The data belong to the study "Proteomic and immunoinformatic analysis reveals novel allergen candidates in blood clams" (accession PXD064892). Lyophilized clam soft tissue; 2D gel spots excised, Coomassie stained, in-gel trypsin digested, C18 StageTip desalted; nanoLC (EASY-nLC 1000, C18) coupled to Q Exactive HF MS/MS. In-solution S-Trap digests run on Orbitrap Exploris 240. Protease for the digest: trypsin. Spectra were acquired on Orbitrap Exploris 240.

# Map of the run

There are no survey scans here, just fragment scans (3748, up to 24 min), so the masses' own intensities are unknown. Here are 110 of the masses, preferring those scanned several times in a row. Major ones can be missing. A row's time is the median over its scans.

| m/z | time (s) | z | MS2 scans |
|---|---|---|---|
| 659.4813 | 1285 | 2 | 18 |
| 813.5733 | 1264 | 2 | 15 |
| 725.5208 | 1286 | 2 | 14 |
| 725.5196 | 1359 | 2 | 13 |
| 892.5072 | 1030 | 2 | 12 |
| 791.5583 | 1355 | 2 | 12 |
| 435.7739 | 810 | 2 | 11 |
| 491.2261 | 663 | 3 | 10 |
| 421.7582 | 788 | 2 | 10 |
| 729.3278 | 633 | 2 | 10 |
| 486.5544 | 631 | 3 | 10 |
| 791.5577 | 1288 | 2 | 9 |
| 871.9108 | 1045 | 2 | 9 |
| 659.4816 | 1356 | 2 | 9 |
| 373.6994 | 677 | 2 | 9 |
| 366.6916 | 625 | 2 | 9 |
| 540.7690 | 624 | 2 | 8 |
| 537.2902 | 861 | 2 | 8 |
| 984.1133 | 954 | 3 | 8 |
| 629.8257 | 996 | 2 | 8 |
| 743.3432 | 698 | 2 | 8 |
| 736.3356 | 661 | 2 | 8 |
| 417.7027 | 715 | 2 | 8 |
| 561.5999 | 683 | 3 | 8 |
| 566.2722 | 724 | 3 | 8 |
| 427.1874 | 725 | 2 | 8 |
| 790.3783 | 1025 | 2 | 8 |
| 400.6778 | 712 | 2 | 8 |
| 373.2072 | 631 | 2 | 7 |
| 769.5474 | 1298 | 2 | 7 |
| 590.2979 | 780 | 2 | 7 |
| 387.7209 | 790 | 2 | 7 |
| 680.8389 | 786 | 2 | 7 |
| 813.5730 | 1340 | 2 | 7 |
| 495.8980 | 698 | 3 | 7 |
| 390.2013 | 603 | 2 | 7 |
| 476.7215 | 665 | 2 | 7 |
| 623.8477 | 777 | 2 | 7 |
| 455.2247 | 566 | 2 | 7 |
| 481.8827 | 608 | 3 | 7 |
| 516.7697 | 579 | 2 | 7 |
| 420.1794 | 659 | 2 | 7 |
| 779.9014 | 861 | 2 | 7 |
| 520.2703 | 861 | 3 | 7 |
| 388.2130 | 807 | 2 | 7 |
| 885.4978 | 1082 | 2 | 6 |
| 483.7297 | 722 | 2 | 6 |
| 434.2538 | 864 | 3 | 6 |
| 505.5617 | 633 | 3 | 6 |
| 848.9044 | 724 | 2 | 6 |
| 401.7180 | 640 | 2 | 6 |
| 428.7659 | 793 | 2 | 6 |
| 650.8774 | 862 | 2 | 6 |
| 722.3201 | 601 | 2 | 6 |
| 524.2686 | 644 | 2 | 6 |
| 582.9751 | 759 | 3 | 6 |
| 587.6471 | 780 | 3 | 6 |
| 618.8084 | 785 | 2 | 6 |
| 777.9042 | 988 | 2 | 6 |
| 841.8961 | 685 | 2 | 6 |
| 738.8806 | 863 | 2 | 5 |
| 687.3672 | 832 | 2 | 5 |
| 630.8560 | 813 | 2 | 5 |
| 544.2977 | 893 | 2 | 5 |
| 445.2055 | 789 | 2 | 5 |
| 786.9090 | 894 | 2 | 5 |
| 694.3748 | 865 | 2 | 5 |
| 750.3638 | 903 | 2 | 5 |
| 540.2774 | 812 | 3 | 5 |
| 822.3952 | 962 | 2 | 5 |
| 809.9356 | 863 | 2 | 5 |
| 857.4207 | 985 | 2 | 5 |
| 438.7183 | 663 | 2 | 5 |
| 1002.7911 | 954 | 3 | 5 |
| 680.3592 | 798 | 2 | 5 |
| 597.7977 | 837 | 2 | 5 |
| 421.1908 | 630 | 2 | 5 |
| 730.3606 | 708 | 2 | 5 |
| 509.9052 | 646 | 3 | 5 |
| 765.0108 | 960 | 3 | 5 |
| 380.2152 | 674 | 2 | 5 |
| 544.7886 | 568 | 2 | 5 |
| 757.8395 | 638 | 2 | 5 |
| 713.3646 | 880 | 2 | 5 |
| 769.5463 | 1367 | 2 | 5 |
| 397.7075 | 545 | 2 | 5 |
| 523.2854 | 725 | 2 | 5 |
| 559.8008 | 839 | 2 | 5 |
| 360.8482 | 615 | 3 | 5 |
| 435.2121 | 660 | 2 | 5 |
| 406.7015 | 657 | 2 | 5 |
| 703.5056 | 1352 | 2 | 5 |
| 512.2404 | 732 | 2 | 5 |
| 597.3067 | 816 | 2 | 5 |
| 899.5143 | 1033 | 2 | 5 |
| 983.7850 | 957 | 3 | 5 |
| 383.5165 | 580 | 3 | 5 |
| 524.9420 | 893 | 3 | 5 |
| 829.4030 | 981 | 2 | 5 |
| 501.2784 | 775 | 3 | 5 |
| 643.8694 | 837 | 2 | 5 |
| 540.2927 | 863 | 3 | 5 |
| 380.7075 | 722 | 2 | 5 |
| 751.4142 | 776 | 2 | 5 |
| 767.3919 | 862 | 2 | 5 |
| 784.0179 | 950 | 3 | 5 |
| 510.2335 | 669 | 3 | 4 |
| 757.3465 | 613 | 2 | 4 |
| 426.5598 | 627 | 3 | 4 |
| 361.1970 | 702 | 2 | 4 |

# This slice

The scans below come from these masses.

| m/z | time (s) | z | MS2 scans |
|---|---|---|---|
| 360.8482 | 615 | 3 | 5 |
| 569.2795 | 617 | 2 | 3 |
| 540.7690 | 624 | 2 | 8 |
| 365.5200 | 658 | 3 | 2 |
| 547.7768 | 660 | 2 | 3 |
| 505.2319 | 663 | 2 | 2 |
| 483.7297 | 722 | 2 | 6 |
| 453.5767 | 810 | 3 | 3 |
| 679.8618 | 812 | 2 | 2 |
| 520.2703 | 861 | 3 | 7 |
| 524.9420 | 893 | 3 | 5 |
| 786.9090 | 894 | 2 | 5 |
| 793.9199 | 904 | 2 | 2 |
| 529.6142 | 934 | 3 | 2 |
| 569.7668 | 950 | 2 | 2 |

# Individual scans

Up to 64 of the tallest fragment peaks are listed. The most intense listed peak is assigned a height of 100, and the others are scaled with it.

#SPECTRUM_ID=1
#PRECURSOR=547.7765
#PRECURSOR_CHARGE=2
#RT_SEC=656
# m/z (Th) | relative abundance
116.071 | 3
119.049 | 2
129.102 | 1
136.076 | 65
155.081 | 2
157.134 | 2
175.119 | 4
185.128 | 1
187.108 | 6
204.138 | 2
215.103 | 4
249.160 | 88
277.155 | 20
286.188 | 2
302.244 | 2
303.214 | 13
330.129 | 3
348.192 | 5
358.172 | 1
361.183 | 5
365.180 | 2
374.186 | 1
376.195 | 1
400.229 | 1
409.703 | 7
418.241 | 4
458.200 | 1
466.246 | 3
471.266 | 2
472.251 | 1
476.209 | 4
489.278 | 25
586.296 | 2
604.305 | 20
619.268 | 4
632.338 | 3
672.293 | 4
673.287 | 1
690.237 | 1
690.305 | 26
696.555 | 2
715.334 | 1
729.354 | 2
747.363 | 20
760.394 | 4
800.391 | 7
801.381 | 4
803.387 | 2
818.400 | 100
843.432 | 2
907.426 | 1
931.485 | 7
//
Peak annotations:
  303.214 y(2)+ +RK
  418.241 y(3)+ +D
  489.278 y(4)+ +A
  604.305 y(5)+ +D
  747.363 y(6)+ +E(+14.02)
  374.186 y(6)++
  818.400 y(7)+ +A
  409.703 y(7)++
  931.485 y(8)+ +I
  466.246 y(8)++
  277.155 b(2)+ +YI
  348.192 b(3)+ +A
  129.102 y(1)-H2O+
  286.188 y(2)-NH3+
  400.229 y(3)-H2O+
  471.266 y(4)-H2O+
  472.251 y(4)-NH3+
  586.296 y(5)-H2O+
  729.354 y(6)-H2O+
  365.180 y(6)-H2O++
  800.391 y(7)-H2O+
  801.381 y(7)-NH3+
  249.160 a(2)+
  157.134 internal IA-CO
  185.128 internal IA
  187.108 internal AE(+14.02)-CO
  215.103 internal AE(+14.02)
  330.129 internal AE(+14.02)D
  458.200 internal DADR
  136.076 imm Y
Peptide candidates:
* YIAE(+14.02)DADRK (good, 90%)

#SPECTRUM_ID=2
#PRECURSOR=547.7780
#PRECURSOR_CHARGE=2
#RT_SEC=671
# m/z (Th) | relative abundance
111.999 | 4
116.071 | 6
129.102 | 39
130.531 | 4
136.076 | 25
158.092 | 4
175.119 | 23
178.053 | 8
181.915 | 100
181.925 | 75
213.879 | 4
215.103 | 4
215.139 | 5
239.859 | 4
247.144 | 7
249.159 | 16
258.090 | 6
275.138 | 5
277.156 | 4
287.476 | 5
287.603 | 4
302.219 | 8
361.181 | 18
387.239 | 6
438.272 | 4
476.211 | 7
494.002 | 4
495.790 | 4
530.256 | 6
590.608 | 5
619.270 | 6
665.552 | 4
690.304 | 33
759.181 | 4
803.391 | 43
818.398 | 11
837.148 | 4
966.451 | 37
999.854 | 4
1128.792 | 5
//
Peak annotations:
  175.119 y(1)+ +R
  361.181 y(3)+ +AD
  619.270 y(5)+ +EE
  690.304 y(6)+ +A
  803.391 y(7)+ +L
  966.451 y(8)+ +Y
  158.092 y(1)-NH3+
  275.138 b(2)-NH3+
  387.239 b(3)-H2O+
  136.076 imm Y
Peptide candidates:
* KYLAEEADR (firm, 99%)

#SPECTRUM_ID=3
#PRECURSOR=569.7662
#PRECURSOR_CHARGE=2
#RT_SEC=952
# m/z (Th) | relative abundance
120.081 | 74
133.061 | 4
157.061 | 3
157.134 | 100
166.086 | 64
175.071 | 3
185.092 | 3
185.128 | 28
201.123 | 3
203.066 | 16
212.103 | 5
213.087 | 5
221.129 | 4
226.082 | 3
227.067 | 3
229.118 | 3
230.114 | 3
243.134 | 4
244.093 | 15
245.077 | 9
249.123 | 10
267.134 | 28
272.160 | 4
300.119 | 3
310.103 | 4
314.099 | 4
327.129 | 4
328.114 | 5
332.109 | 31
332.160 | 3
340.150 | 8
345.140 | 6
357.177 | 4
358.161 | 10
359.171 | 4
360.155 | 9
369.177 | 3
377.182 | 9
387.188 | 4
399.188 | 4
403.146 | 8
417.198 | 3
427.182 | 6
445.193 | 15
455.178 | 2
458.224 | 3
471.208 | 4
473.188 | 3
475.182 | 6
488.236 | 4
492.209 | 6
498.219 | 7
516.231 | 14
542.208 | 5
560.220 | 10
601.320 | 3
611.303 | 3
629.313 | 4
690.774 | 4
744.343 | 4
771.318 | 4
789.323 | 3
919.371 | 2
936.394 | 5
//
Peak annotations:
  166.086 y(1)+ +F
  267.134 y(2)+ +T
  185.128 b(2)+ +AI
  272.160 b(3)+ +S
  387.188 b(4)+ +D
  516.231 b(5)+ +E
  629.313 b(6)+ +L
  744.343 b(7)+ +D
  249.123 y(2)-H2O+
  377.182 y(3)-H2O+
  492.209 y(4)-H2O+
  936.394 y(8)-H2O+
  369.177 b(4)-H2O+
  498.219 b(5)-H2O+
  611.303 b(6)-H2O+
  157.134 a(2)+
  488.236 a(5)+
  601.320 a(6)+
  175.071 internal SD-CO
  201.123 internal IS
  203.066 internal SD
  212.103 internal QT-H2O
  227.067 internal DE-H2O
  229.118 internal LD
  230.114 internal QT
  243.134 internal EL
  244.093 internal DQ
  245.077 internal DE
  314.099 internal SDE-H2O
  327.129 internal DQT-H2O
  332.109 internal SDE
  340.150 internal DEL-H2O
  345.140 internal DQT
  357.177 internal LDQ
  358.161 internal DEL
  445.193 internal ISDE
  458.224 internal LDQT
  473.188 internal DELD
  120.081 imm F
Peptide candidates:
* AISDELDQTF (firm, 99%)

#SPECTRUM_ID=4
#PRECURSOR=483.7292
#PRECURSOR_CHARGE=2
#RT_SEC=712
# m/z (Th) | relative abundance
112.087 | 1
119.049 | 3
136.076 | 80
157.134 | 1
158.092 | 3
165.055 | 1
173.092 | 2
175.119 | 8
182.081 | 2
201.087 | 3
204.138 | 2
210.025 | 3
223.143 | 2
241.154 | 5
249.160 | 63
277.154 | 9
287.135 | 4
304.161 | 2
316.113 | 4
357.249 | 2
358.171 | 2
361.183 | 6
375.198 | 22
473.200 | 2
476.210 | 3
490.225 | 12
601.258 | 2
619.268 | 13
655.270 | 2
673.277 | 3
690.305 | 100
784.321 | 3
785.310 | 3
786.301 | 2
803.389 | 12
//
Peak annotations: nothing assigned
Peptide candidates: no confident match

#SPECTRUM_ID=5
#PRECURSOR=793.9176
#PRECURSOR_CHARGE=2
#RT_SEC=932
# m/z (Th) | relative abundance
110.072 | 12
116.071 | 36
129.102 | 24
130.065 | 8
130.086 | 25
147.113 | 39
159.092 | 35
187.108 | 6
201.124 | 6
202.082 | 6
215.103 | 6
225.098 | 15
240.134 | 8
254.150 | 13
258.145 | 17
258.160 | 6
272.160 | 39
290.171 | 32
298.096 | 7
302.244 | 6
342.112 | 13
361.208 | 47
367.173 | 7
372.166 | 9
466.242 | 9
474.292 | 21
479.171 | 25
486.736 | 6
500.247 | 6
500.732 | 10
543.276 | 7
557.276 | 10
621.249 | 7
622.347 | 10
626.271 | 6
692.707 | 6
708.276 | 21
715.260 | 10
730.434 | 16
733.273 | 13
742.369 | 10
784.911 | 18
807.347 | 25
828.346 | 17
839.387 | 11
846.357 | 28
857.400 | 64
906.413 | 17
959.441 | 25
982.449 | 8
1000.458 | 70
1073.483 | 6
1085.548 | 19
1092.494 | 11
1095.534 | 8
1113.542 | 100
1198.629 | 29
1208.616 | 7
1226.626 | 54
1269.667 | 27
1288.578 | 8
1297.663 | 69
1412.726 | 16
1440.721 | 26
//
Peak annotations:
  147.113 y(1)+ +K
  290.171 y(2)+ +E(+14.02)
  361.208 y(3)+ +A
  474.292 y(4)+ +L
  730.434 y(6)+ +E(+14.02)L
  622.347 y(10)++
  500.247 b(4)+
  742.369 b(6)+ +LE
  857.400 b(7)+ +D
  1000.458 b(8)+ +E(+14.02)
  500.732 b(8)++
  1113.542 b(9)+ +L
  557.276 b(9)++
  1226.626 b(10)+ +L
  1297.663 b(11)+ +A
  1440.721 b(12)+ +E(+14.02)
  129.102 y(1)-H2O+
  130.086 y(1)-NH3+
  272.160 y(2)-H2O+
  839.387 b(7)-H2O+
  982.449 b(8)-H2O+
  1095.534 b(9)-H2O+
  1208.616 b(10)-H2O+
  201.124 a(2)+
  1085.548 a(9)+
  1198.629 a(10)+
  1269.667 a(11)+
  1412.726 a(12)+
  784.911 prec-H2O++
  187.108 internal VD-CO
  215.103 internal VD
Peptide candidates:
* EVDRLEDE(+14.02)LLAE(+14.02)K (good, 90%)

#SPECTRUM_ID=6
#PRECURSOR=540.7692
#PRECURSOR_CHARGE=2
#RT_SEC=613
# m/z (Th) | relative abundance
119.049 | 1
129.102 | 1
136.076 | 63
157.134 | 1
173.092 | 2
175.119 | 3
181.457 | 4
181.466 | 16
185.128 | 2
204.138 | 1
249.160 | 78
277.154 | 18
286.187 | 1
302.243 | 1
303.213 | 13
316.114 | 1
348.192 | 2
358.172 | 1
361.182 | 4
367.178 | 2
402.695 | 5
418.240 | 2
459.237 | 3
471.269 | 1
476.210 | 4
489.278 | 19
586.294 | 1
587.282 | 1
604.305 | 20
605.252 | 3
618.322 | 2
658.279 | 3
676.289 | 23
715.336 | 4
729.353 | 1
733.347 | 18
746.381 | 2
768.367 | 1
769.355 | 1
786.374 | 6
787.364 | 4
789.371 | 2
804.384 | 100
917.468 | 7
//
Peak annotations: nothing assigned
Peptide candidates: no peptide assigned

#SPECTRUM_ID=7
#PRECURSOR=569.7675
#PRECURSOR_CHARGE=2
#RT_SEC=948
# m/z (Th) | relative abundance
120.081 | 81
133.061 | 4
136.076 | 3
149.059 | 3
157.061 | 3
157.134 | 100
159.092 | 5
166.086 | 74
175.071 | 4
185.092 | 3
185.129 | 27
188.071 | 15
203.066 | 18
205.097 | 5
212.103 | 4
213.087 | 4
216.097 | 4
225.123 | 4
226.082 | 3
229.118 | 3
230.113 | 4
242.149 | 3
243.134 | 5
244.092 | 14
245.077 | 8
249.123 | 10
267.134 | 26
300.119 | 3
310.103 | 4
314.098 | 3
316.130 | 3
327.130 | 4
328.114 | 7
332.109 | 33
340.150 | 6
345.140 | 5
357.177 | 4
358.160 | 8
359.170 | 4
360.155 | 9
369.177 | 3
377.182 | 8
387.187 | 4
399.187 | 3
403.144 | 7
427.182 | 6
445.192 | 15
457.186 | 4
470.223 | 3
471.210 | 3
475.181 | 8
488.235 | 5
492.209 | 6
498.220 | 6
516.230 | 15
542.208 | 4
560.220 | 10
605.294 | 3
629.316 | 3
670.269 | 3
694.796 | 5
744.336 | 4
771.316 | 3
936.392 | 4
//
The same precursor as scan 3 and at about the same time. The peaks in common include that scan's b(2)+, b(4)+, b(5)+, b(6)+, b(7)+, y(1)+ and y(2)+.
Peak annotations:
  166.086 y(1)+ +F
  267.134 y(2)+ +T
  185.129 b(2)+ +AI
  387.187 b(4)+ +SD
  516.230 b(5)+ +E
  629.316 b(6)+ +L
  744.336 b(7)+ +D
  249.123 y(2)-H2O+
  377.182 y(3)-H2O+
  492.209 y(4)-H2O+
  605.294 y(5)-H2O+
  936.392 y(8)-H2O+
  369.177 b(4)-H2O+
  498.220 b(5)-H2O+
  157.134 a(2)+
  488.235 a(5)+
  175.071 internal SD-CO
  203.066 internal SD
  212.103 internal QT-H2O
  216.097 internal DQ-CO
  225.123 internal EL-H2O
  229.118 internal LD
  230.113 internal QT
  243.134 internal EL
  244.092 internal DQ
  245.077 internal DE
  314.098 internal SDE-H2O
  327.130 internal DQT-H2O
  332.109 internal SDE
  340.150 internal DEL-H2O
  345.140 internal DQT
  357.177 internal LDQ
  358.160 internal DEL
  445.192 internal ISDE
  120.081 imm F
Peptide candidates:
* AISDELDQTF (firm, 99%)

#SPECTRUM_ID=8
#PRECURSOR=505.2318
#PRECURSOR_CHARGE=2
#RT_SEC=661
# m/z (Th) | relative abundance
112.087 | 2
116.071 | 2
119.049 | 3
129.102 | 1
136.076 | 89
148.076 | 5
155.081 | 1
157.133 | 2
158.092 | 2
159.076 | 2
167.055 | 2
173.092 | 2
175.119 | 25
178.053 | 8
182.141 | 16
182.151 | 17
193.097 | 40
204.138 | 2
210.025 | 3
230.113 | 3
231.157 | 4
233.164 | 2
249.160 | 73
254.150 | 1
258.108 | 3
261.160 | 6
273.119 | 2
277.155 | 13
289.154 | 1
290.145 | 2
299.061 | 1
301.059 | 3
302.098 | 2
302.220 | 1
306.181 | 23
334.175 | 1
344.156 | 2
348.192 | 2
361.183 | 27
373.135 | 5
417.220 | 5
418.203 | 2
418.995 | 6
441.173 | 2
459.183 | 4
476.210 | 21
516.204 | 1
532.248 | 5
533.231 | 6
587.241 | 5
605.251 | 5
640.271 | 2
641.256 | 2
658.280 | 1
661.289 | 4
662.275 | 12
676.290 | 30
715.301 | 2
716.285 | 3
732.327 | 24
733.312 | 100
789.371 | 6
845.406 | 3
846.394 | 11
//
Peak annotations:
  175.119 y(1)+ +R
  290.145 y(2)+ +D
  361.183 y(3)+ +A
  476.210 y(4)+ +D
  662.275 y(5)+ +E(+57.02)
  733.312 y(6)+ +A
  846.394 y(7)+ +I
  277.155 b(2)+ +YI
  348.192 b(3)+ +A
  158.092 y(1)-NH3+
  273.119 y(2)-NH3+
  344.156 y(3)-NH3+
  459.183 y(4)-NH3+
  715.301 y(6)-H2O+
  716.285 y(6)-NH3+
  249.160 a(2)+
  230.113 internal AE(+57.02)-CO
  258.108 internal AE(+57.02)
  302.098 internal E(+57.02)D
  373.135 internal AE(+57.02)D
  112.087 imm R-NH3
  136.076 imm Y
Peptide candidates:
* YIAE(+57.02)DADR (tentative, 45%)
* YIAED(+57.02)ADR (speculative, 25%)
* something unlisted (speculative, 30%)
These differ only in where the modification sits.

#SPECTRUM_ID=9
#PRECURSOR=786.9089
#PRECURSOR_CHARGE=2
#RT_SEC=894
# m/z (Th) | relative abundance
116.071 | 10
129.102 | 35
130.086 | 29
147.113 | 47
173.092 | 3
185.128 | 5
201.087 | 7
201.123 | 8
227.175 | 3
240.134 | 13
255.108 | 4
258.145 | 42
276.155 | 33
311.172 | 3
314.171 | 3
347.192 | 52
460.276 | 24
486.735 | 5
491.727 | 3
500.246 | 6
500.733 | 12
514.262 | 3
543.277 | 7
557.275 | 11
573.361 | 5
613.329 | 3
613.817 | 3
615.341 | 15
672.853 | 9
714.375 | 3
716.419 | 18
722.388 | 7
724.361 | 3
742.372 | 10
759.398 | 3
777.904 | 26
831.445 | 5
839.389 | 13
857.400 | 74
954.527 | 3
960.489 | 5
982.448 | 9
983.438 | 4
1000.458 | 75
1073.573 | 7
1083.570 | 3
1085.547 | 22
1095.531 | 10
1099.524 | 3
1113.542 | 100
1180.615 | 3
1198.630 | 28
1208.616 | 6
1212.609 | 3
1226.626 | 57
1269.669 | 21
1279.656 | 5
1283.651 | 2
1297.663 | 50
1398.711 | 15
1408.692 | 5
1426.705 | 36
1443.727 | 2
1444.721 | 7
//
Relative to scan 5, this peptide measures about 14.02 Da lighter. The peaks in common include that scan's b(7)+, b(8)+, b(8)++, b(9)+, b(9)++, b(10)+, b(11)+ and y(1)+. Moved by the same mass: that scan's b(12)+ to 1426.705, y(2)+ to 276.155, y(3)+ to 347.192, y(4)+ to 460.276, y(6)+ to 716.419.
Peak annotations:
  147.113 y(1)+ +K
  276.155 y(2)+ +E
  347.192 y(3)+ +A
  460.276 y(4)+ +L
  573.361 y(5)+ +L
  716.419 y(6)+ +E(+14.02)
  831.445 y(7)+ +D
  960.489 y(8)+ +E
  1073.573 y(9)+ +L
  615.341 y(10)++ +R
  672.853 y(11)++ +D
  722.388 y(12)++ +V
  500.246 b(4)+
  613.329 b(5)+ +L
  742.372 b(6)+ +E
  857.400 b(7)+ +D
  1000.458 b(8)+ +E(+14.02)
  500.733 b(8)++
  1113.542 b(9)+ +L
  557.275 b(9)++
  1226.626 b(10)+ +L
  613.817 b(10)++
  1297.663 b(11)+ +A
  1426.705 b(12)+ +E
  129.102 y(1)-H2O+
  130.086 y(1)-NH3+
  258.145 y(2)-H2O+
  724.361 b(6)-H2O+
  839.389 b(7)-H2O+
  982.448 b(8)-H2O+
  983.438 b(8)-NH3+
  491.727 b(8)-H2O++
  1095.531 b(9)-H2O+
  1208.616 b(10)-H2O+
  1279.656 b(11)-H2O+
  1408.692 b(12)-H2O+
  201.123 a(2)+
  714.375 a(6)+
  1085.547 a(9)+
  1198.630 a(10)+
  1269.669 a(11)+
  1398.711 a(12)+
  777.904 prec-H2O++
  173.092 internal AE-CO
  185.128 internal LA
  201.087 internal AE
  227.175 internal LL
  314.171 internal LAE
  514.262 internal DRLE
Peptide candidates:
* EVDRLEDE(+14.02)LLAEK (good, 90%)

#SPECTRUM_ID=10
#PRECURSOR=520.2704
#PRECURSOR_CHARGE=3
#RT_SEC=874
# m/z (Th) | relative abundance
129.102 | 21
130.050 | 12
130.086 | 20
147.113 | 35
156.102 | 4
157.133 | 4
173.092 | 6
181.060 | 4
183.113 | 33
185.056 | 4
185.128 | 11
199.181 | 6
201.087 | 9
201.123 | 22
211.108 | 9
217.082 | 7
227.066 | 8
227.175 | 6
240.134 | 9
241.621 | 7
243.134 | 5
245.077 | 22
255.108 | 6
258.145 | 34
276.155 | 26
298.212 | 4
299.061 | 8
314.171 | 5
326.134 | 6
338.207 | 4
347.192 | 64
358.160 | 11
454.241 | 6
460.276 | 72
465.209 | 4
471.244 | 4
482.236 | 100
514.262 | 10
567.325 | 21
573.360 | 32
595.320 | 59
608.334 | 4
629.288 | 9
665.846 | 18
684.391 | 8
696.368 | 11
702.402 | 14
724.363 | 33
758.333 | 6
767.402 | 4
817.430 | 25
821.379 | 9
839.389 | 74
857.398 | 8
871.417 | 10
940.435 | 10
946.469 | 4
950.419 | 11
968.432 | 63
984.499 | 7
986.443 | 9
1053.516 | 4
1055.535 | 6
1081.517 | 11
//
Compared with scan 9, the neutral mass is about 14.01 Da lighter. Shared peaks include scan 9's b(7)+, y(1)+, y(2)+, y(3)+, y(4)+ and y(5)+. Moved by the same mass, divided by the ion's charge: that scan's b(8)+ to 986.443, y(6)+ to 702.402, y(7)+ to 817.430, y(8)+ to 946.469, y(10)++ to 608.334.
Peak annotations:
  147.113 y(1)+ +K
  276.155 y(2)+ +E
  347.192 y(3)+ +A
  460.276 y(4)+ +L
  573.360 y(5)+ +L
  702.402 y(6)+ +E
  817.430 y(7)+ +D
  946.469 y(8)+ +E
  608.334 y(10)++ +RL
  665.846 y(11)++ +D
  857.398 b(7)+
  986.443 b(8)+ +E
  129.102 y(1)-H2O+
  130.086 y(1)-NH3+
  258.145 y(2)-H2O+
  684.391 y(6)-H2O+
  211.108 b(2)-H2O+
  326.134 b(3)-H2O+
  482.236 b(4)-H2O+
  241.621 b(4)-H2O++
  595.320 b(5)-H2O+
  724.363 b(6)-H2O+
  839.389 b(7)-H2O+
  968.432 b(8)-H2O+
  1081.517 b(9)-H2O+
  201.123 a(2)+
  514.262 prec-H2O+++
  157.133 internal LA-CO
  173.092 internal AE-CO
  185.128 internal LA
  199.181 internal LL-CO
  201.087 internal AE
  217.082 internal ED-CO
  227.066 internal ED-H2O
  227.175 internal LL
  243.134 internal LE
  245.077 internal ED
  298.212 internal LLA
  314.171 internal LAE
  358.160 internal LED
  471.244 internal DELL
Peptide candidates:
* EVDRLEDELLAEK (firm, 99%)

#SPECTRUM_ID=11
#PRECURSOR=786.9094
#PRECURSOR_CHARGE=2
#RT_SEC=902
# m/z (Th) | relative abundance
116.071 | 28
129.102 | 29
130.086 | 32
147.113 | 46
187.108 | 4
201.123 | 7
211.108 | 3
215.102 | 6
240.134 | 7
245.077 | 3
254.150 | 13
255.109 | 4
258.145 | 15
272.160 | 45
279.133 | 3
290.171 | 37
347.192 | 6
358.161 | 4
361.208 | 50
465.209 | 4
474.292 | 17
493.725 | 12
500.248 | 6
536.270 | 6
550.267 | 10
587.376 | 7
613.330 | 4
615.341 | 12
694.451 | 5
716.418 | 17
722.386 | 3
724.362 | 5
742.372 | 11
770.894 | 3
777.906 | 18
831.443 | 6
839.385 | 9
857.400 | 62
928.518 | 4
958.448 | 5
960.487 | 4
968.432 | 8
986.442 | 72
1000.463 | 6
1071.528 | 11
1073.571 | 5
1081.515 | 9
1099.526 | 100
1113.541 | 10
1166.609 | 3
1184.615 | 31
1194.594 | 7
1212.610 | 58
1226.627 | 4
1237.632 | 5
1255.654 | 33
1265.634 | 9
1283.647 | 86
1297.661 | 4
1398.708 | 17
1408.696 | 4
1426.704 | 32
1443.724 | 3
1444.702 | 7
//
The same precursor as scan 9 and at about the same time. A modification may sit on another residue here, which would move the fragments between the two sites. Recurring here: that scan's b(12)+, y(1)+, y(6)+, y(7)+, y(8)+, y(9)+, y(10)++ and y(12)++.
Peak annotations:
  147.113 y(1)+ +K
  290.171 y(2)+ +E(+14.02)
  361.208 y(3)+ +A
  474.292 y(4)+ +L
  587.376 y(5)+ +L
  716.418 y(6)+ +E
  831.443 y(7)+ +D
  960.487 y(8)+ +E
  1073.571 y(9)+ +L
  615.341 y(10)++ +R
  722.386 y(12)++ +VD
  500.248 b(4)+
  613.330 b(5)+ +L
  742.372 b(6)+ +E
  857.400 b(7)+ +D
  986.442 b(8)+ +E
  493.725 b(8)++
  1099.526 b(9)+ +L
  550.267 b(9)++
  1212.610 b(10)+ +L
  1283.647 b(11)+ +A
  1426.704 b(12)+ +E(+14.02)
  129.102 y(1)-H2O+
  130.086 y(1)-NH3+
  272.160 y(2)-H2O+
  211.108 b(2)-H2O+
  724.362 b(6)-H2O+
  839.385 b(7)-H2O+
  968.432 b(8)-H2O+
  1081.515 b(9)-H2O+
  1194.594 b(10)-H2O+
  1265.634 b(11)-H2O+
  1408.696 b(12)-H2O+
  201.123 a(2)+
  958.448 a(8)+
  1071.528 a(9)+
  1184.615 a(10)+
  1255.654 a(11)+
  1398.708 a(12)+
  777.906 prec-H2O++
  187.108 internal VD-CO
  215.102 internal VD
  245.077 internal ED
  358.161 internal LED
Peptide candidates:
* EVDRLEDELLAE(+14.02)K (good, 90%)

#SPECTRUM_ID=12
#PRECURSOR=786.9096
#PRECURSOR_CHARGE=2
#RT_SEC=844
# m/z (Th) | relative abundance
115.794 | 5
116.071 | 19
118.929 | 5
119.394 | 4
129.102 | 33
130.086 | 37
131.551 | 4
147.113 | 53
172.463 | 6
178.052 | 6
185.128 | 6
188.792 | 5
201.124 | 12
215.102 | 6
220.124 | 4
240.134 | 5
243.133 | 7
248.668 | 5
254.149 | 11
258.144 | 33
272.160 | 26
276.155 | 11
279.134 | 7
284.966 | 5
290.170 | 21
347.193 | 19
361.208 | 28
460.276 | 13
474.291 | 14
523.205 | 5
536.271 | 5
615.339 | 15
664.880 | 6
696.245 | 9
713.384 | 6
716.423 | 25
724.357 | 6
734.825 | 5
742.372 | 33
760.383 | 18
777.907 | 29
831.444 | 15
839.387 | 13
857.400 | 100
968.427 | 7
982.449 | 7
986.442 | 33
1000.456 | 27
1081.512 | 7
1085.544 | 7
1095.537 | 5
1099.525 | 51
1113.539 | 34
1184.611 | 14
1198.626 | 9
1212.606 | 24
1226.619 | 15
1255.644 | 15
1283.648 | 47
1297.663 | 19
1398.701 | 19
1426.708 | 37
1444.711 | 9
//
The same precursor as scan 11. Recurring here: that scan's b(12)+, y(1)+, y(2)+, y(3)+, y(4)+, y(6)+, y(7)+ and y(10)++.
Peak annotations:
  147.113 y(1)+ +K
  290.170 y(2)+ +E(+14.02)
  361.208 y(3)+ +A
  474.291 y(4)+ +L
  716.423 y(6)+ +EL
  831.444 y(7)+ +D
  615.339 y(10)++ +RLE
  742.372 b(6)+
  857.400 b(7)+ +D
  986.442 b(8)+ +E
  1099.525 b(9)+ +L
  1212.606 b(10)+ +L
  1283.648 b(11)+ +A
  1426.708 b(12)+ +E(+14.02)
  129.102 y(1)-H2O+
  130.086 y(1)-NH3+
  272.160 y(2)-H2O+
  713.384 y(12)-H2O++
  724.357 b(6)-H2O+
  839.387 b(7)-H2O+
  968.427 b(8)-H2O+
  1081.512 b(9)-H2O+
  201.124 a(2)+
  1184.611 a(10)+
  1255.644 a(11)+
  777.907 prec-H2O++
  185.128 internal LA
  215.102 internal VD
  243.133 internal LE
Peptide candidates:
* EVDRLEDELLAE(+14.02)K (tentative, 60%)
* EVDRLEDE(+14.02)LLAEK (speculative, 30%)
* something unlisted (speculative, 10%)
These differ only in where the modification sits.

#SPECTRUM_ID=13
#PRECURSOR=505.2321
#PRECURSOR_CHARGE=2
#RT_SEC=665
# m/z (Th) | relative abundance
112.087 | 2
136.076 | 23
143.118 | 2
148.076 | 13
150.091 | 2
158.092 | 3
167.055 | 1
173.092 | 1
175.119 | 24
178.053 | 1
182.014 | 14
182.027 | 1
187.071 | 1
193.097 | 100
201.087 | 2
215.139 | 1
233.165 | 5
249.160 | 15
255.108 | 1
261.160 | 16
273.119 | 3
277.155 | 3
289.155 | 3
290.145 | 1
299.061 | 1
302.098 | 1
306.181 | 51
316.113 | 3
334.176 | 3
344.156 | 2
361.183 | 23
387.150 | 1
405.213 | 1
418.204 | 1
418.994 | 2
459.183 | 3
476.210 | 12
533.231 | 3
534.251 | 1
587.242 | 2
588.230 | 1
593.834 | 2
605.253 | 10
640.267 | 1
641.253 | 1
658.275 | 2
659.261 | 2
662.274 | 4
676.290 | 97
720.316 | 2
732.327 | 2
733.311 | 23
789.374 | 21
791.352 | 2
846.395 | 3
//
Peak annotations:
  175.119 y(1)+ +R
  290.145 y(2)+ +D
  361.183 y(3)+ +A
  476.210 y(4)+ +D
  605.253 y(5)+ +E
  676.290 y(6)+ +A
  789.374 y(7)+ +I
  334.176 b(2)+ +(+57.02)-YI
  405.213 b(3)+ +A
  534.251 b(4)+ +E
  720.316 b(6)+ +DA
  158.092 y(1)-NH3+
  273.119 y(2)-NH3+
  344.156 y(3)-NH3+
  459.183 y(4)-NH3+
  587.242 y(5)-H2O+
  588.230 y(5)-NH3+
  658.275 y(6)-H2O+
  659.261 y(6)-NH3+
  193.097 a(1)+
  306.181 a(2)+
  173.092 internal AE-CO
  187.071 internal DA
  201.087 internal AE
  302.098 internal DAD
  316.113 internal AED
  387.150 internal AEDA
  112.087 imm R-NH3
  136.076 imm Y
Peptide candidates:
* (+57.02)-YIAEDADR (fair, 75%)
* something unlisted (speculative, 25%)

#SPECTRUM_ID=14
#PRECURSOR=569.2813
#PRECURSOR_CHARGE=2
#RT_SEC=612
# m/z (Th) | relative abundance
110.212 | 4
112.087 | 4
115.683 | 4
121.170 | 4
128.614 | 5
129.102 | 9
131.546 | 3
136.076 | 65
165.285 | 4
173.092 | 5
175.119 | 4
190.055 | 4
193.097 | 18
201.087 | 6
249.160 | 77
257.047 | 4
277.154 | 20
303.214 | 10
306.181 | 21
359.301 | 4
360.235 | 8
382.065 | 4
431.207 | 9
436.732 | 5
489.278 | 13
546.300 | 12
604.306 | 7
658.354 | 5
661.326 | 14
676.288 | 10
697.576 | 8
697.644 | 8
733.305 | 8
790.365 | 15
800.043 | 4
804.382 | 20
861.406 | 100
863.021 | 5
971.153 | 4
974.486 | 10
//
Peak annotations:
  303.214 y(2)+ +RK
  489.278 y(4)+ +AD
  661.326 y(5)+ +D(+57.02)
  790.365 y(6)+ +E
  861.406 y(7)+ +A
  431.207 y(7)++
  974.486 y(8)+ +I
  277.154 b(2)+ +YI
  129.102 y(1)-H2O+
  249.160 a(2)+
  173.092 internal AE-CO
  201.087 internal AE
  112.087 imm R-NH3
  136.076 imm Y
Peptide candidates:
* YIAED(+57.02)ADRK (speculative, 30%)
* YIAEDAD(+57.02)RK (speculative, 30%)
* YIAE(+57.02)DADRK (speculative, 10%)
* something unlisted (speculative, 30%)
These differ only in where the modification sits.

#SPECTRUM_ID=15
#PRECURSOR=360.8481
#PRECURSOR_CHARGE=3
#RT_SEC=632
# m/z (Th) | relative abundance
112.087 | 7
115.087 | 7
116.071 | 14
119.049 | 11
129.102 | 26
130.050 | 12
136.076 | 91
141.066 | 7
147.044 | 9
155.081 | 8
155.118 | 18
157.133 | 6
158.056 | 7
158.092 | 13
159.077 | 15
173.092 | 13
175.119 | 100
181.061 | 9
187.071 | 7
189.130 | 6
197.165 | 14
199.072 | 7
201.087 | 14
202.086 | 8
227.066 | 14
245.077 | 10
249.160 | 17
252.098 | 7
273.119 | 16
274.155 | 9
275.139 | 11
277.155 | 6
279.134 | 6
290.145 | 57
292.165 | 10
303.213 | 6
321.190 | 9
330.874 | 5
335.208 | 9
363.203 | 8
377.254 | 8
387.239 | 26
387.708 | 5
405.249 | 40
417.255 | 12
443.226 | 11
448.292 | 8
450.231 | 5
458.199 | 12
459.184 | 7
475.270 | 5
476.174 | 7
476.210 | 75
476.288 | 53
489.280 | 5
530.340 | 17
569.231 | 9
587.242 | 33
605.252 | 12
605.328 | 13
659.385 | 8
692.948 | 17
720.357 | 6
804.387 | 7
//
Peak annotations:
  175.119 y(1)+ +R
  290.145 y(2)+ +D
  476.210 y(4)+ +DA
  605.252 y(5)+ +E
  292.165 b(2)+ +KY
  405.249 b(3)+ +I
  476.288 b(4)+ +A
  605.328 b(5)+ +E
  720.357 b(6)+ +D
  158.092 y(1)-NH3+
  273.119 y(2)-NH3+
  458.199 y(4)-H2O+
  459.184 y(4)-NH3+
  587.242 y(5)-H2O+
  274.155 b(2)-H2O+
  275.139 b(2)-NH3+
  387.239 b(3)-H2O+
  377.254 a(3)+
  448.292 a(4)+
  159.077 internal DA-CO
  173.092 internal AE-CO
  187.071 internal DA
  201.087 internal AE
  227.066 internal ED-H2O
  245.077 internal ED
  249.160 internal YI-CO
  277.155 internal YI
  112.087 imm R-NH3
  136.076 imm Y
Peptide candidates:
* KYIAEDADR (firm, 99%)

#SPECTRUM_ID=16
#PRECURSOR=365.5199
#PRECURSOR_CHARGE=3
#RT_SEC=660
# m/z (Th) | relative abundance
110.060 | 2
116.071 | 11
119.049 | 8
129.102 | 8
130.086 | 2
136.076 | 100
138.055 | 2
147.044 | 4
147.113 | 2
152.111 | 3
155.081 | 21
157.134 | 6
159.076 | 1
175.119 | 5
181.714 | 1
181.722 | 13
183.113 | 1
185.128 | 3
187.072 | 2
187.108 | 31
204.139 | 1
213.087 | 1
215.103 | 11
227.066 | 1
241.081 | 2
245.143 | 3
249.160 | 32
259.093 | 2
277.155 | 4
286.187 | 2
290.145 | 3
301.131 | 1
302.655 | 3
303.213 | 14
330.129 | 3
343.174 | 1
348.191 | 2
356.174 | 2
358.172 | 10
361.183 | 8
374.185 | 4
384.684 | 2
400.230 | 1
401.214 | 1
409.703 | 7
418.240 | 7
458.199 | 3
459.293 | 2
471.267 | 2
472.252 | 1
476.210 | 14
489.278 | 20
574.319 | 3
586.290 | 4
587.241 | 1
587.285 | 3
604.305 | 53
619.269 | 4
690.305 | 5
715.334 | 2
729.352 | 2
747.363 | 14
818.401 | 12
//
The same neutral mass as scan 1, in a different charge state and at about the same time. The peaks in common include scan 1's y(2)+, y(3)+, y(4)+, y(5)+, y(6)+, y(6)++, y(7)+ and y(7)++.
Peak annotations:
  147.113 y(1)+ +K
  303.213 y(2)+ +R
  152.111 y(2)++
  418.240 y(3)+ +D
  489.278 y(4)+ +A
  245.143 y(4)++
  604.305 y(5)+ +D
  302.655 y(5)++
  747.363 y(6)+ +E(+14.02)
  374.185 y(6)++
  818.401 y(7)+ +A
  409.703 y(7)++
  277.155 b(2)+ +YI
  348.191 b(3)+ +A
  129.102 y(1)-H2O+
  130.086 y(1)-NH3+
  286.187 y(2)-NH3+
  400.230 y(3)-H2O+
  401.214 y(3)-NH3+
  471.267 y(4)-H2O+
  472.252 y(4)-NH3+
  586.290 y(5)-H2O+
  729.352 y(6)-H2O+
  249.160 a(2)+
  157.134 internal IA-CO
  159.076 internal DA-CO
  185.128 internal IA
  187.072 internal DA
  187.108 internal AE(+14.02)-CO
  215.103 internal AE(+14.02)
  241.081 internal E(+14.02)D-H2O
  259.093 internal E(+14.02)D
  330.129 internal AE(+14.02)D
  343.174 internal ADR
  458.199 internal DADR
  136.076 imm Y
Peptide candidates:
* YIAE(+14.02)DADRK (good, 90%)

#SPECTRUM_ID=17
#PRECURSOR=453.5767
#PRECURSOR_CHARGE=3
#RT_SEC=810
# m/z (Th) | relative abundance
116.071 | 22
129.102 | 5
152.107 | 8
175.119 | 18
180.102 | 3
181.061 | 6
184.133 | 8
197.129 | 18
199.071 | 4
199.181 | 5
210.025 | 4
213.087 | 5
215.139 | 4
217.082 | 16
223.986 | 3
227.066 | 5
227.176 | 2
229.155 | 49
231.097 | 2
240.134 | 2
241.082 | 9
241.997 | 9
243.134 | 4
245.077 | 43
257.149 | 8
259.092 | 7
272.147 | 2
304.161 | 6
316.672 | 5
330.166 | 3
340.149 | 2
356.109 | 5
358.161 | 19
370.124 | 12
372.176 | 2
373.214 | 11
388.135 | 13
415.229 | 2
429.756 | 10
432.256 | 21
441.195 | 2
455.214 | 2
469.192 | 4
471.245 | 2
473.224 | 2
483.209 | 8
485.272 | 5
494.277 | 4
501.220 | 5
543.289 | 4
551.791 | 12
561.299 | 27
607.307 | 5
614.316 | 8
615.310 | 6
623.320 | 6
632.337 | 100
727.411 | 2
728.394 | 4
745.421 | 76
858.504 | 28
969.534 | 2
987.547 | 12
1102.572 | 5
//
Peak annotations:
  175.119 y(1)+ +R
  304.161 y(2)+ +E
  432.256 y(3)+ +K
  561.299 y(4)+ +E
  632.337 y(5)+ +A
  316.672 y(5)++
  745.421 y(6)+ +L
  373.214 y(6)++
  858.504 y(7)+ +L
  429.756 y(7)++
  987.547 y(8)+ +E
  494.277 y(8)++
  1102.572 y(9)+ +D
  551.791 y(9)++
  623.320 y(10)++ +E(+14.02)
  257.149 b(2)+ +LE(+14.02)
  372.176 b(3)+ +D
  501.220 b(4)+ +E
  415.229 y(3)-NH3+
  543.289 y(4)-H2O+
  272.147 y(4)-H2O++
  615.310 y(5)-NH3+
  727.411 y(6)-H2O+
  728.394 y(6)-NH3+
  969.534 y(8)-H2O+
  485.272 y(8)-H2O++
  483.209 b(4)-H2O+
  229.155 a(2)+
  473.224 a(4)+
  199.181 internal LL-CO
  215.139 internal EL-CO
  217.082 internal DE-CO
  227.066 internal DE-H2O
  227.176 internal LL
  231.097 internal E(+14.02)D-CO
  241.082 internal E(+14.02)D-H2O
  243.134 internal EL
  245.077 internal DE
  259.092 internal E(+14.02)D
  340.149 internal DEL-H2O
  358.161 internal DEL
  370.124 internal E(+14.02)DE-H2O
  388.135 internal E(+14.02)DE
  471.245 internal DELL
Peptide candidates:
* LE(+14.02)DELLAEKER (good, 90%)

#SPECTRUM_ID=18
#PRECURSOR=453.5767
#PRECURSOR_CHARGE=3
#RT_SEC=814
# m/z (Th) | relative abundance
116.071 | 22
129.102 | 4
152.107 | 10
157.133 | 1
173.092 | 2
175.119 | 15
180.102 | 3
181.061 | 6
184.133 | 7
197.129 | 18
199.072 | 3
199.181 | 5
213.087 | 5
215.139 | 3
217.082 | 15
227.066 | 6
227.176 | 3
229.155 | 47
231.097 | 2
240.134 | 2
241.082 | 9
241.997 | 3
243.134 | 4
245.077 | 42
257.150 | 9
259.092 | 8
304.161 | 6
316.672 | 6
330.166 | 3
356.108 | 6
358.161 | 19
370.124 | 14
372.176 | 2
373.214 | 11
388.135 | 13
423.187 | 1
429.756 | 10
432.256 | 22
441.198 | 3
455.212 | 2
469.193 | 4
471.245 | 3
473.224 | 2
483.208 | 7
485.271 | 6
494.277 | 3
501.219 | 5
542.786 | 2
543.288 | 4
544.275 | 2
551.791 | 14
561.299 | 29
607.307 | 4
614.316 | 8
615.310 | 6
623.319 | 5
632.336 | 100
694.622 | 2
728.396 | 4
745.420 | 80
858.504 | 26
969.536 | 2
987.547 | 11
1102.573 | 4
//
Same precursor as scan 17 and at about the same time. Shared peaks include that scan's y(6)++, y(7)+, y(7)++, y(8)+, y(8)++, y(9)+, y(9)++ and y(10)++.
Peak annotations:
  175.119 y(1)+ +R
  304.161 y(2)+ +E
  432.256 y(3)+ +K
  561.299 y(4)+ +E
  632.336 y(5)+ +A
  316.672 y(5)++
  745.420 y(6)+ +L
  373.214 y(6)++
  858.504 y(7)+ +L
  429.756 y(7)++
  987.547 y(8)+ +E
  494.277 y(8)++
  1102.573 y(9)+ +D
  551.791 y(9)++
  623.319 y(10)++ +E(+14.02)
  257.150 b(2)+ +LE(+14.02)
  372.176 b(3)+ +D
  501.219 b(4)+ +E
  543.288 y(4)-H2O+
  544.275 y(4)-NH3+
  615.310 y(5)-NH3+
  728.396 y(6)-NH3+
  969.536 y(8)-H2O+
  485.271 y(8)-H2O++
  542.786 y(9)-H2O++
  483.208 b(4)-H2O+
  229.155 a(2)+
  473.224 a(4)+
  199.181 internal LL-CO
  215.139 internal EL-CO
  217.082 internal DE-CO
  227.066 internal DE-H2O
  227.176 internal LL
  231.097 internal E(+14.02)D-CO
  241.082 internal E(+14.02)D-H2O
  243.134 internal EL
  245.077 internal DE
  259.092 internal E(+14.02)D
  358.161 internal DEL
  370.124 internal E(+14.02)DE-H2O
  388.135 internal E(+14.02)DE
  471.245 internal DELL
Peptide candidates:
* LE(+14.02)DELLAEKER (good, 90%)

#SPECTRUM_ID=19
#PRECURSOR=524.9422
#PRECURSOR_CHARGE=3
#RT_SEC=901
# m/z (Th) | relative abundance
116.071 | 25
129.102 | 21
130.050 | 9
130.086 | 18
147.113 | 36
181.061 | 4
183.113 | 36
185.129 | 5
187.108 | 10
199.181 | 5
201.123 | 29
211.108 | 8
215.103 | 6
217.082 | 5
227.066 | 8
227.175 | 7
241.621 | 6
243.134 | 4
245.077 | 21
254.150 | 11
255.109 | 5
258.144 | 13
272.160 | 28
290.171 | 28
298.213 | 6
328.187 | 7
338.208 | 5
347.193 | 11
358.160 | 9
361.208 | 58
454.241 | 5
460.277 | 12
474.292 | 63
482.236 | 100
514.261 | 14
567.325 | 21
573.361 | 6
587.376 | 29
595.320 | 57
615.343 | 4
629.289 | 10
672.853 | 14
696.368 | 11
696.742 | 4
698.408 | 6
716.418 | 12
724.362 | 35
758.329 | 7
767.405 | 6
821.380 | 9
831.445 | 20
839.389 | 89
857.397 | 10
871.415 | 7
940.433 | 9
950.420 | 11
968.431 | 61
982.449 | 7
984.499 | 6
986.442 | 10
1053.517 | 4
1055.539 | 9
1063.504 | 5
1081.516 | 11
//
The same neutral mass as scan 11, in a different charge state and at about the same time. Recurring here: that scan's y(1)+, y(2)+, y(3)+, y(4)+, y(5)+, y(6)+, y(7)+ and y(10)++.
Peak annotations:
  147.113 y(1)+ +K
  290.171 y(2)+ +E(+14.02)
  361.208 y(3)+ +A
  474.292 y(4)+ +L
  587.376 y(5)+ +L
  716.418 y(6)+ +E
  831.445 y(7)+ +D
  615.343 y(10)++ +RLE
  672.853 y(11)++ +D
  857.397 b(7)+
  986.442 b(8)+ +E
  129.102 y(1)-H2O+
  130.086 y(1)-NH3+
  272.160 y(2)-H2O+
  698.408 y(6)-H2O+
  211.108 b(2)-H2O+
  482.236 b(4)-H2O+
  241.621 b(4)-H2O++
  595.320 b(5)-H2O+
  724.362 b(6)-H2O+
  839.389 b(7)-H2O+
  968.431 b(8)-H2O+
  1081.516 b(9)-H2O+
  201.123 a(2)+
  185.129 internal LA
  187.108 internal VD-CO
  199.181 internal LL-CO
  215.103 internal VD
  217.082 internal ED-CO
  227.066 internal ED-H2O
  227.175 internal LL
  243.134 internal LE
  245.077 internal ED
  298.213 internal LLA
  328.187 internal LAE(+14.02)
  358.160 internal LED
  514.261 internal DRLE
Peptide candidates:
* EVDRLEDELLAE(+14.02)K (good, 90%)

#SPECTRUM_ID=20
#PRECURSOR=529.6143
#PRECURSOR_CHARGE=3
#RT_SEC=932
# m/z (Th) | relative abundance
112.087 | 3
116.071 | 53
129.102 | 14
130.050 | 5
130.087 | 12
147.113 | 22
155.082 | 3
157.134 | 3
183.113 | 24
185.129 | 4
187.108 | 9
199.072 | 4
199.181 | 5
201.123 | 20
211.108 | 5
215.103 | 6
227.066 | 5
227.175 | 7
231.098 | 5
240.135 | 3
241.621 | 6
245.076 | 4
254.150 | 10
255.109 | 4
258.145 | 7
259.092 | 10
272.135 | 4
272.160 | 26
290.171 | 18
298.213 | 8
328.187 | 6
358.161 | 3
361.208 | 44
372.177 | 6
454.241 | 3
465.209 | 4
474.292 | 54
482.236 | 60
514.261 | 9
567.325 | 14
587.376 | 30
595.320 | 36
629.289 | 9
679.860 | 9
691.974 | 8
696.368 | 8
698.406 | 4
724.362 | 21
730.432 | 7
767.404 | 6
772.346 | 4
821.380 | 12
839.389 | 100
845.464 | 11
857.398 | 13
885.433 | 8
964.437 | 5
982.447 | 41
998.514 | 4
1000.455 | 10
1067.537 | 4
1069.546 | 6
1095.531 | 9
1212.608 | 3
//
The same neutral mass as scan 5, in a different charge state and at about the same time. The peaks in common include scan 5's b(7)+, b(8)+, y(1)+, y(2)+, y(3)+, y(4)+ and y(6)+.
Peak annotations:
  147.113 y(1)+ +K
  290.171 y(2)+ +E(+14.02)
  361.208 y(3)+ +A
  474.292 y(4)+ +L
  587.376 y(5)+ +L
  730.432 y(6)+ +E(+14.02)
  845.464 y(7)+ +D
  679.860 y(11)++
  857.398 b(7)+
  1000.455 b(8)+ +E(+14.02)
  129.102 y(1)-H2O+
  130.087 y(1)-NH3+
  272.160 y(2)-H2O+
  211.108 b(2)-H2O+
  482.236 b(4)-H2O+
  241.621 b(4)-H2O++
  595.320 b(5)-H2O+
  724.362 b(6)-H2O+
  839.389 b(7)-H2O+
  982.447 b(8)-H2O+
  1095.531 b(9)-H2O+
  201.123 a(2)+
  157.134 internal LA-CO
  185.129 internal LA
  187.108 internal VD-CO
  199.181 internal LL-CO
  215.103 internal VD
  227.066 internal ED-H2O
  227.175 internal LL
  231.098 internal DE(+14.02)-CO
  245.076 internal ED
  259.092 internal DE(+14.02)
  272.135 internal DR
  298.213 internal LLA
  328.187 internal LAE(+14.02)
  358.161 internal LED
  372.177 internal DE(+14.02)L
  514.261 internal DRLE
  112.087 imm R-NH3
Peptide candidates:
* EVDRLEDE(+14.02)LLAE(+14.02)K (good, 90%)

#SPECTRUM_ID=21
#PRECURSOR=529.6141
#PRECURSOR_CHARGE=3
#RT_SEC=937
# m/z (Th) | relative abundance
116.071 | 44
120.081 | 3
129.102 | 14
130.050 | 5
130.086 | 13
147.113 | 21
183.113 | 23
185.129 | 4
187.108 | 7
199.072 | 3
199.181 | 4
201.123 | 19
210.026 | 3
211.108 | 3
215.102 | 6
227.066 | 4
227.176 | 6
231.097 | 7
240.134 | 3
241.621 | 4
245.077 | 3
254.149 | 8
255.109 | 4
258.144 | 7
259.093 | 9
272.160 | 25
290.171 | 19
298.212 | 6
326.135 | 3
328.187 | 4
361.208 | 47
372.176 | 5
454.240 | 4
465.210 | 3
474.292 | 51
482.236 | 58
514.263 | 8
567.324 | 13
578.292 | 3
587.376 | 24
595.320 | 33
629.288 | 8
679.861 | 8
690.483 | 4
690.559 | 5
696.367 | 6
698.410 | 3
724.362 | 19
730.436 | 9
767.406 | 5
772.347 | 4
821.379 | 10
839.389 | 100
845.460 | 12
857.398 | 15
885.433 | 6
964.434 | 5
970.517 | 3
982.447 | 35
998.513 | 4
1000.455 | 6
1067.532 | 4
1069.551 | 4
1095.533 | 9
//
Same neutral mass as scan 5, at another charge and at about the same time. Recurring here: that scan's b(7)+, b(8)+, y(1)+, y(2)+, y(3)+, y(4)+ and y(6)+.
Peak annotations:
  147.113 y(1)+ +K
  290.171 y(2)+ +E(+14.02)
  361.208 y(3)+ +A
  474.292 y(4)+ +L
  587.376 y(5)+ +L
  730.436 y(6)+ +E(+14.02)
  845.460 y(7)+ +D
  679.861 y(11)++
  857.398 b(7)+
  1000.455 b(8)+ +E(+14.02)
  129.102 y(1)-H2O+
  130.086 y(1)-NH3+
  272.160 y(2)-H2O+
  211.108 b(2)-H2O+
  326.135 b(3)-H2O+
  482.236 b(4)-H2O+
  241.621 b(4)-H2O++
  595.320 b(5)-H2O+
  724.362 b(6)-H2O+
  839.389 b(7)-H2O+
  982.447 b(8)-H2O+
  1095.533 b(9)-H2O+
  201.123 a(2)+
  185.129 internal LA
  187.108 internal VD-CO
  199.181 internal LL-CO
  215.102 internal VD
  227.066 internal ED-H2O
  227.176 internal LL
  231.097 internal DE(+14.02)-CO
  245.077 internal ED
  259.093 internal DE(+14.02)
  298.212 internal LLA
  328.187 internal LAE(+14.02)
  372.176 internal DE(+14.02)L
  514.263 internal DRLE
Peptide candidates:
* EVDRLEDE(+14.02)LLAE(+14.02)K (good, 90%)

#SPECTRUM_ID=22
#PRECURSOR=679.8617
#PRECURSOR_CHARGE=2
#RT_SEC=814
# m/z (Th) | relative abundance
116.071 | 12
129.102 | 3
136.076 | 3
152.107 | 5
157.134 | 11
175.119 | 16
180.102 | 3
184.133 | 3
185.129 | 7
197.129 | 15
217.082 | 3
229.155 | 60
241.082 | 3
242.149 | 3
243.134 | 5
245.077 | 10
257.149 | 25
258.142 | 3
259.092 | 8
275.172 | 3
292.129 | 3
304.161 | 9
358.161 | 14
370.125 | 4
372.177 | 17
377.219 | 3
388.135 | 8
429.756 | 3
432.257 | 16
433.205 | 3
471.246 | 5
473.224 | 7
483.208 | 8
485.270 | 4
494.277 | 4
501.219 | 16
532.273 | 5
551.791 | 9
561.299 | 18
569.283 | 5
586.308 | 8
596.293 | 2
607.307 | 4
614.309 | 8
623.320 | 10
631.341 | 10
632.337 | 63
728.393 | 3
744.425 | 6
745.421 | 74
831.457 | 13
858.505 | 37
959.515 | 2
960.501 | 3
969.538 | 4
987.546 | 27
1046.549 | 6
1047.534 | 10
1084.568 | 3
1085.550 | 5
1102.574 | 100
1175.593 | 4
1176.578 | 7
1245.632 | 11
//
The same neutral mass as scan 17, in a different charge state and at about the same time. Recurring here: scan 17's y(6)+, y(7)+, y(7)++, y(8)+, y(8)++, y(9)+, y(9)++ and y(10)++.
Peak annotations:
  175.119 y(1)+ +R
  304.161 y(2)+ +E
  432.257 y(3)+ +K
  561.299 y(4)+ +E
  632.337 y(5)+ +A
  745.421 y(6)+ +L
  858.505 y(7)+ +L
  429.756 y(7)++
  987.546 y(8)+ +E
  494.277 y(8)++
  1102.574 y(9)+ +D
  551.791 y(9)++
  1245.632 y(10)+ +E(+14.02)
  623.320 y(10)++
  257.149 b(2)+ +LE(+14.02)
  372.177 b(3)+ +D
  501.219 b(4)+ +E
  614.309 b(5)+ +L
  728.393 y(6)-NH3+
  969.538 y(8)-H2O+
  485.270 y(8)-H2O++
  1084.568 y(9)-H2O+
  1085.550 y(9)-NH3+
  483.208 b(4)-H2O+
  596.293 b(5)-H2O+
  229.155 a(2)+
  473.224 a(4)+
  586.308 a(5)+
  157.134 internal LA-CO
  185.129 internal LA
  217.082 internal DE-CO
  241.082 internal E(+14.02)D-H2O
  243.134 internal EL
  245.077 internal DE
  259.092 internal E(+14.02)D
  358.161 internal DEL
  370.125 internal E(+14.02)DE-H2O
  388.135 internal E(+14.02)DE
  471.246 internal DELL
Peptide candidates:
* LE(+14.02)DELLAEKER (good, 90%)

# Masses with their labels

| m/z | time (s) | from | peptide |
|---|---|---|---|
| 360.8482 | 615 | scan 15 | KYIAEDADR |
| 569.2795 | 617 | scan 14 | YIAED(+57.02)ADRK (only a guess) |
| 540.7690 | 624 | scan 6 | unknown |
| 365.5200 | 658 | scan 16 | YIAE(+14.02)DADRK |
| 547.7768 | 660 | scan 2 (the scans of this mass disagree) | KYLAEEADR |
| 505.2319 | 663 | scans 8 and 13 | (+57.02)-YIAEDADR (uncertain) |
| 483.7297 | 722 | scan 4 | unknown |
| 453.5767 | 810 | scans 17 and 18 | LE(+14.02)DELLAEKER |
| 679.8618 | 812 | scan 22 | LE(+14.02)DELLAEKER |
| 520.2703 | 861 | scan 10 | EVDRLEDELLAEK |
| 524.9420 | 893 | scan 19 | EVDRLEDELLAE(+14.02)K |
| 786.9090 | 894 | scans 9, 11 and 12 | EVDRLEDE(+14.02)LLAEK |
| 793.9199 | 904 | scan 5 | EVDRLEDE(+14.02)LLAE(+14.02)K |
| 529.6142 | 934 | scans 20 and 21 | EVDRLEDE(+14.02)LLAE(+14.02)K |
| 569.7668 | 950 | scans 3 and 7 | AISDELDQTF |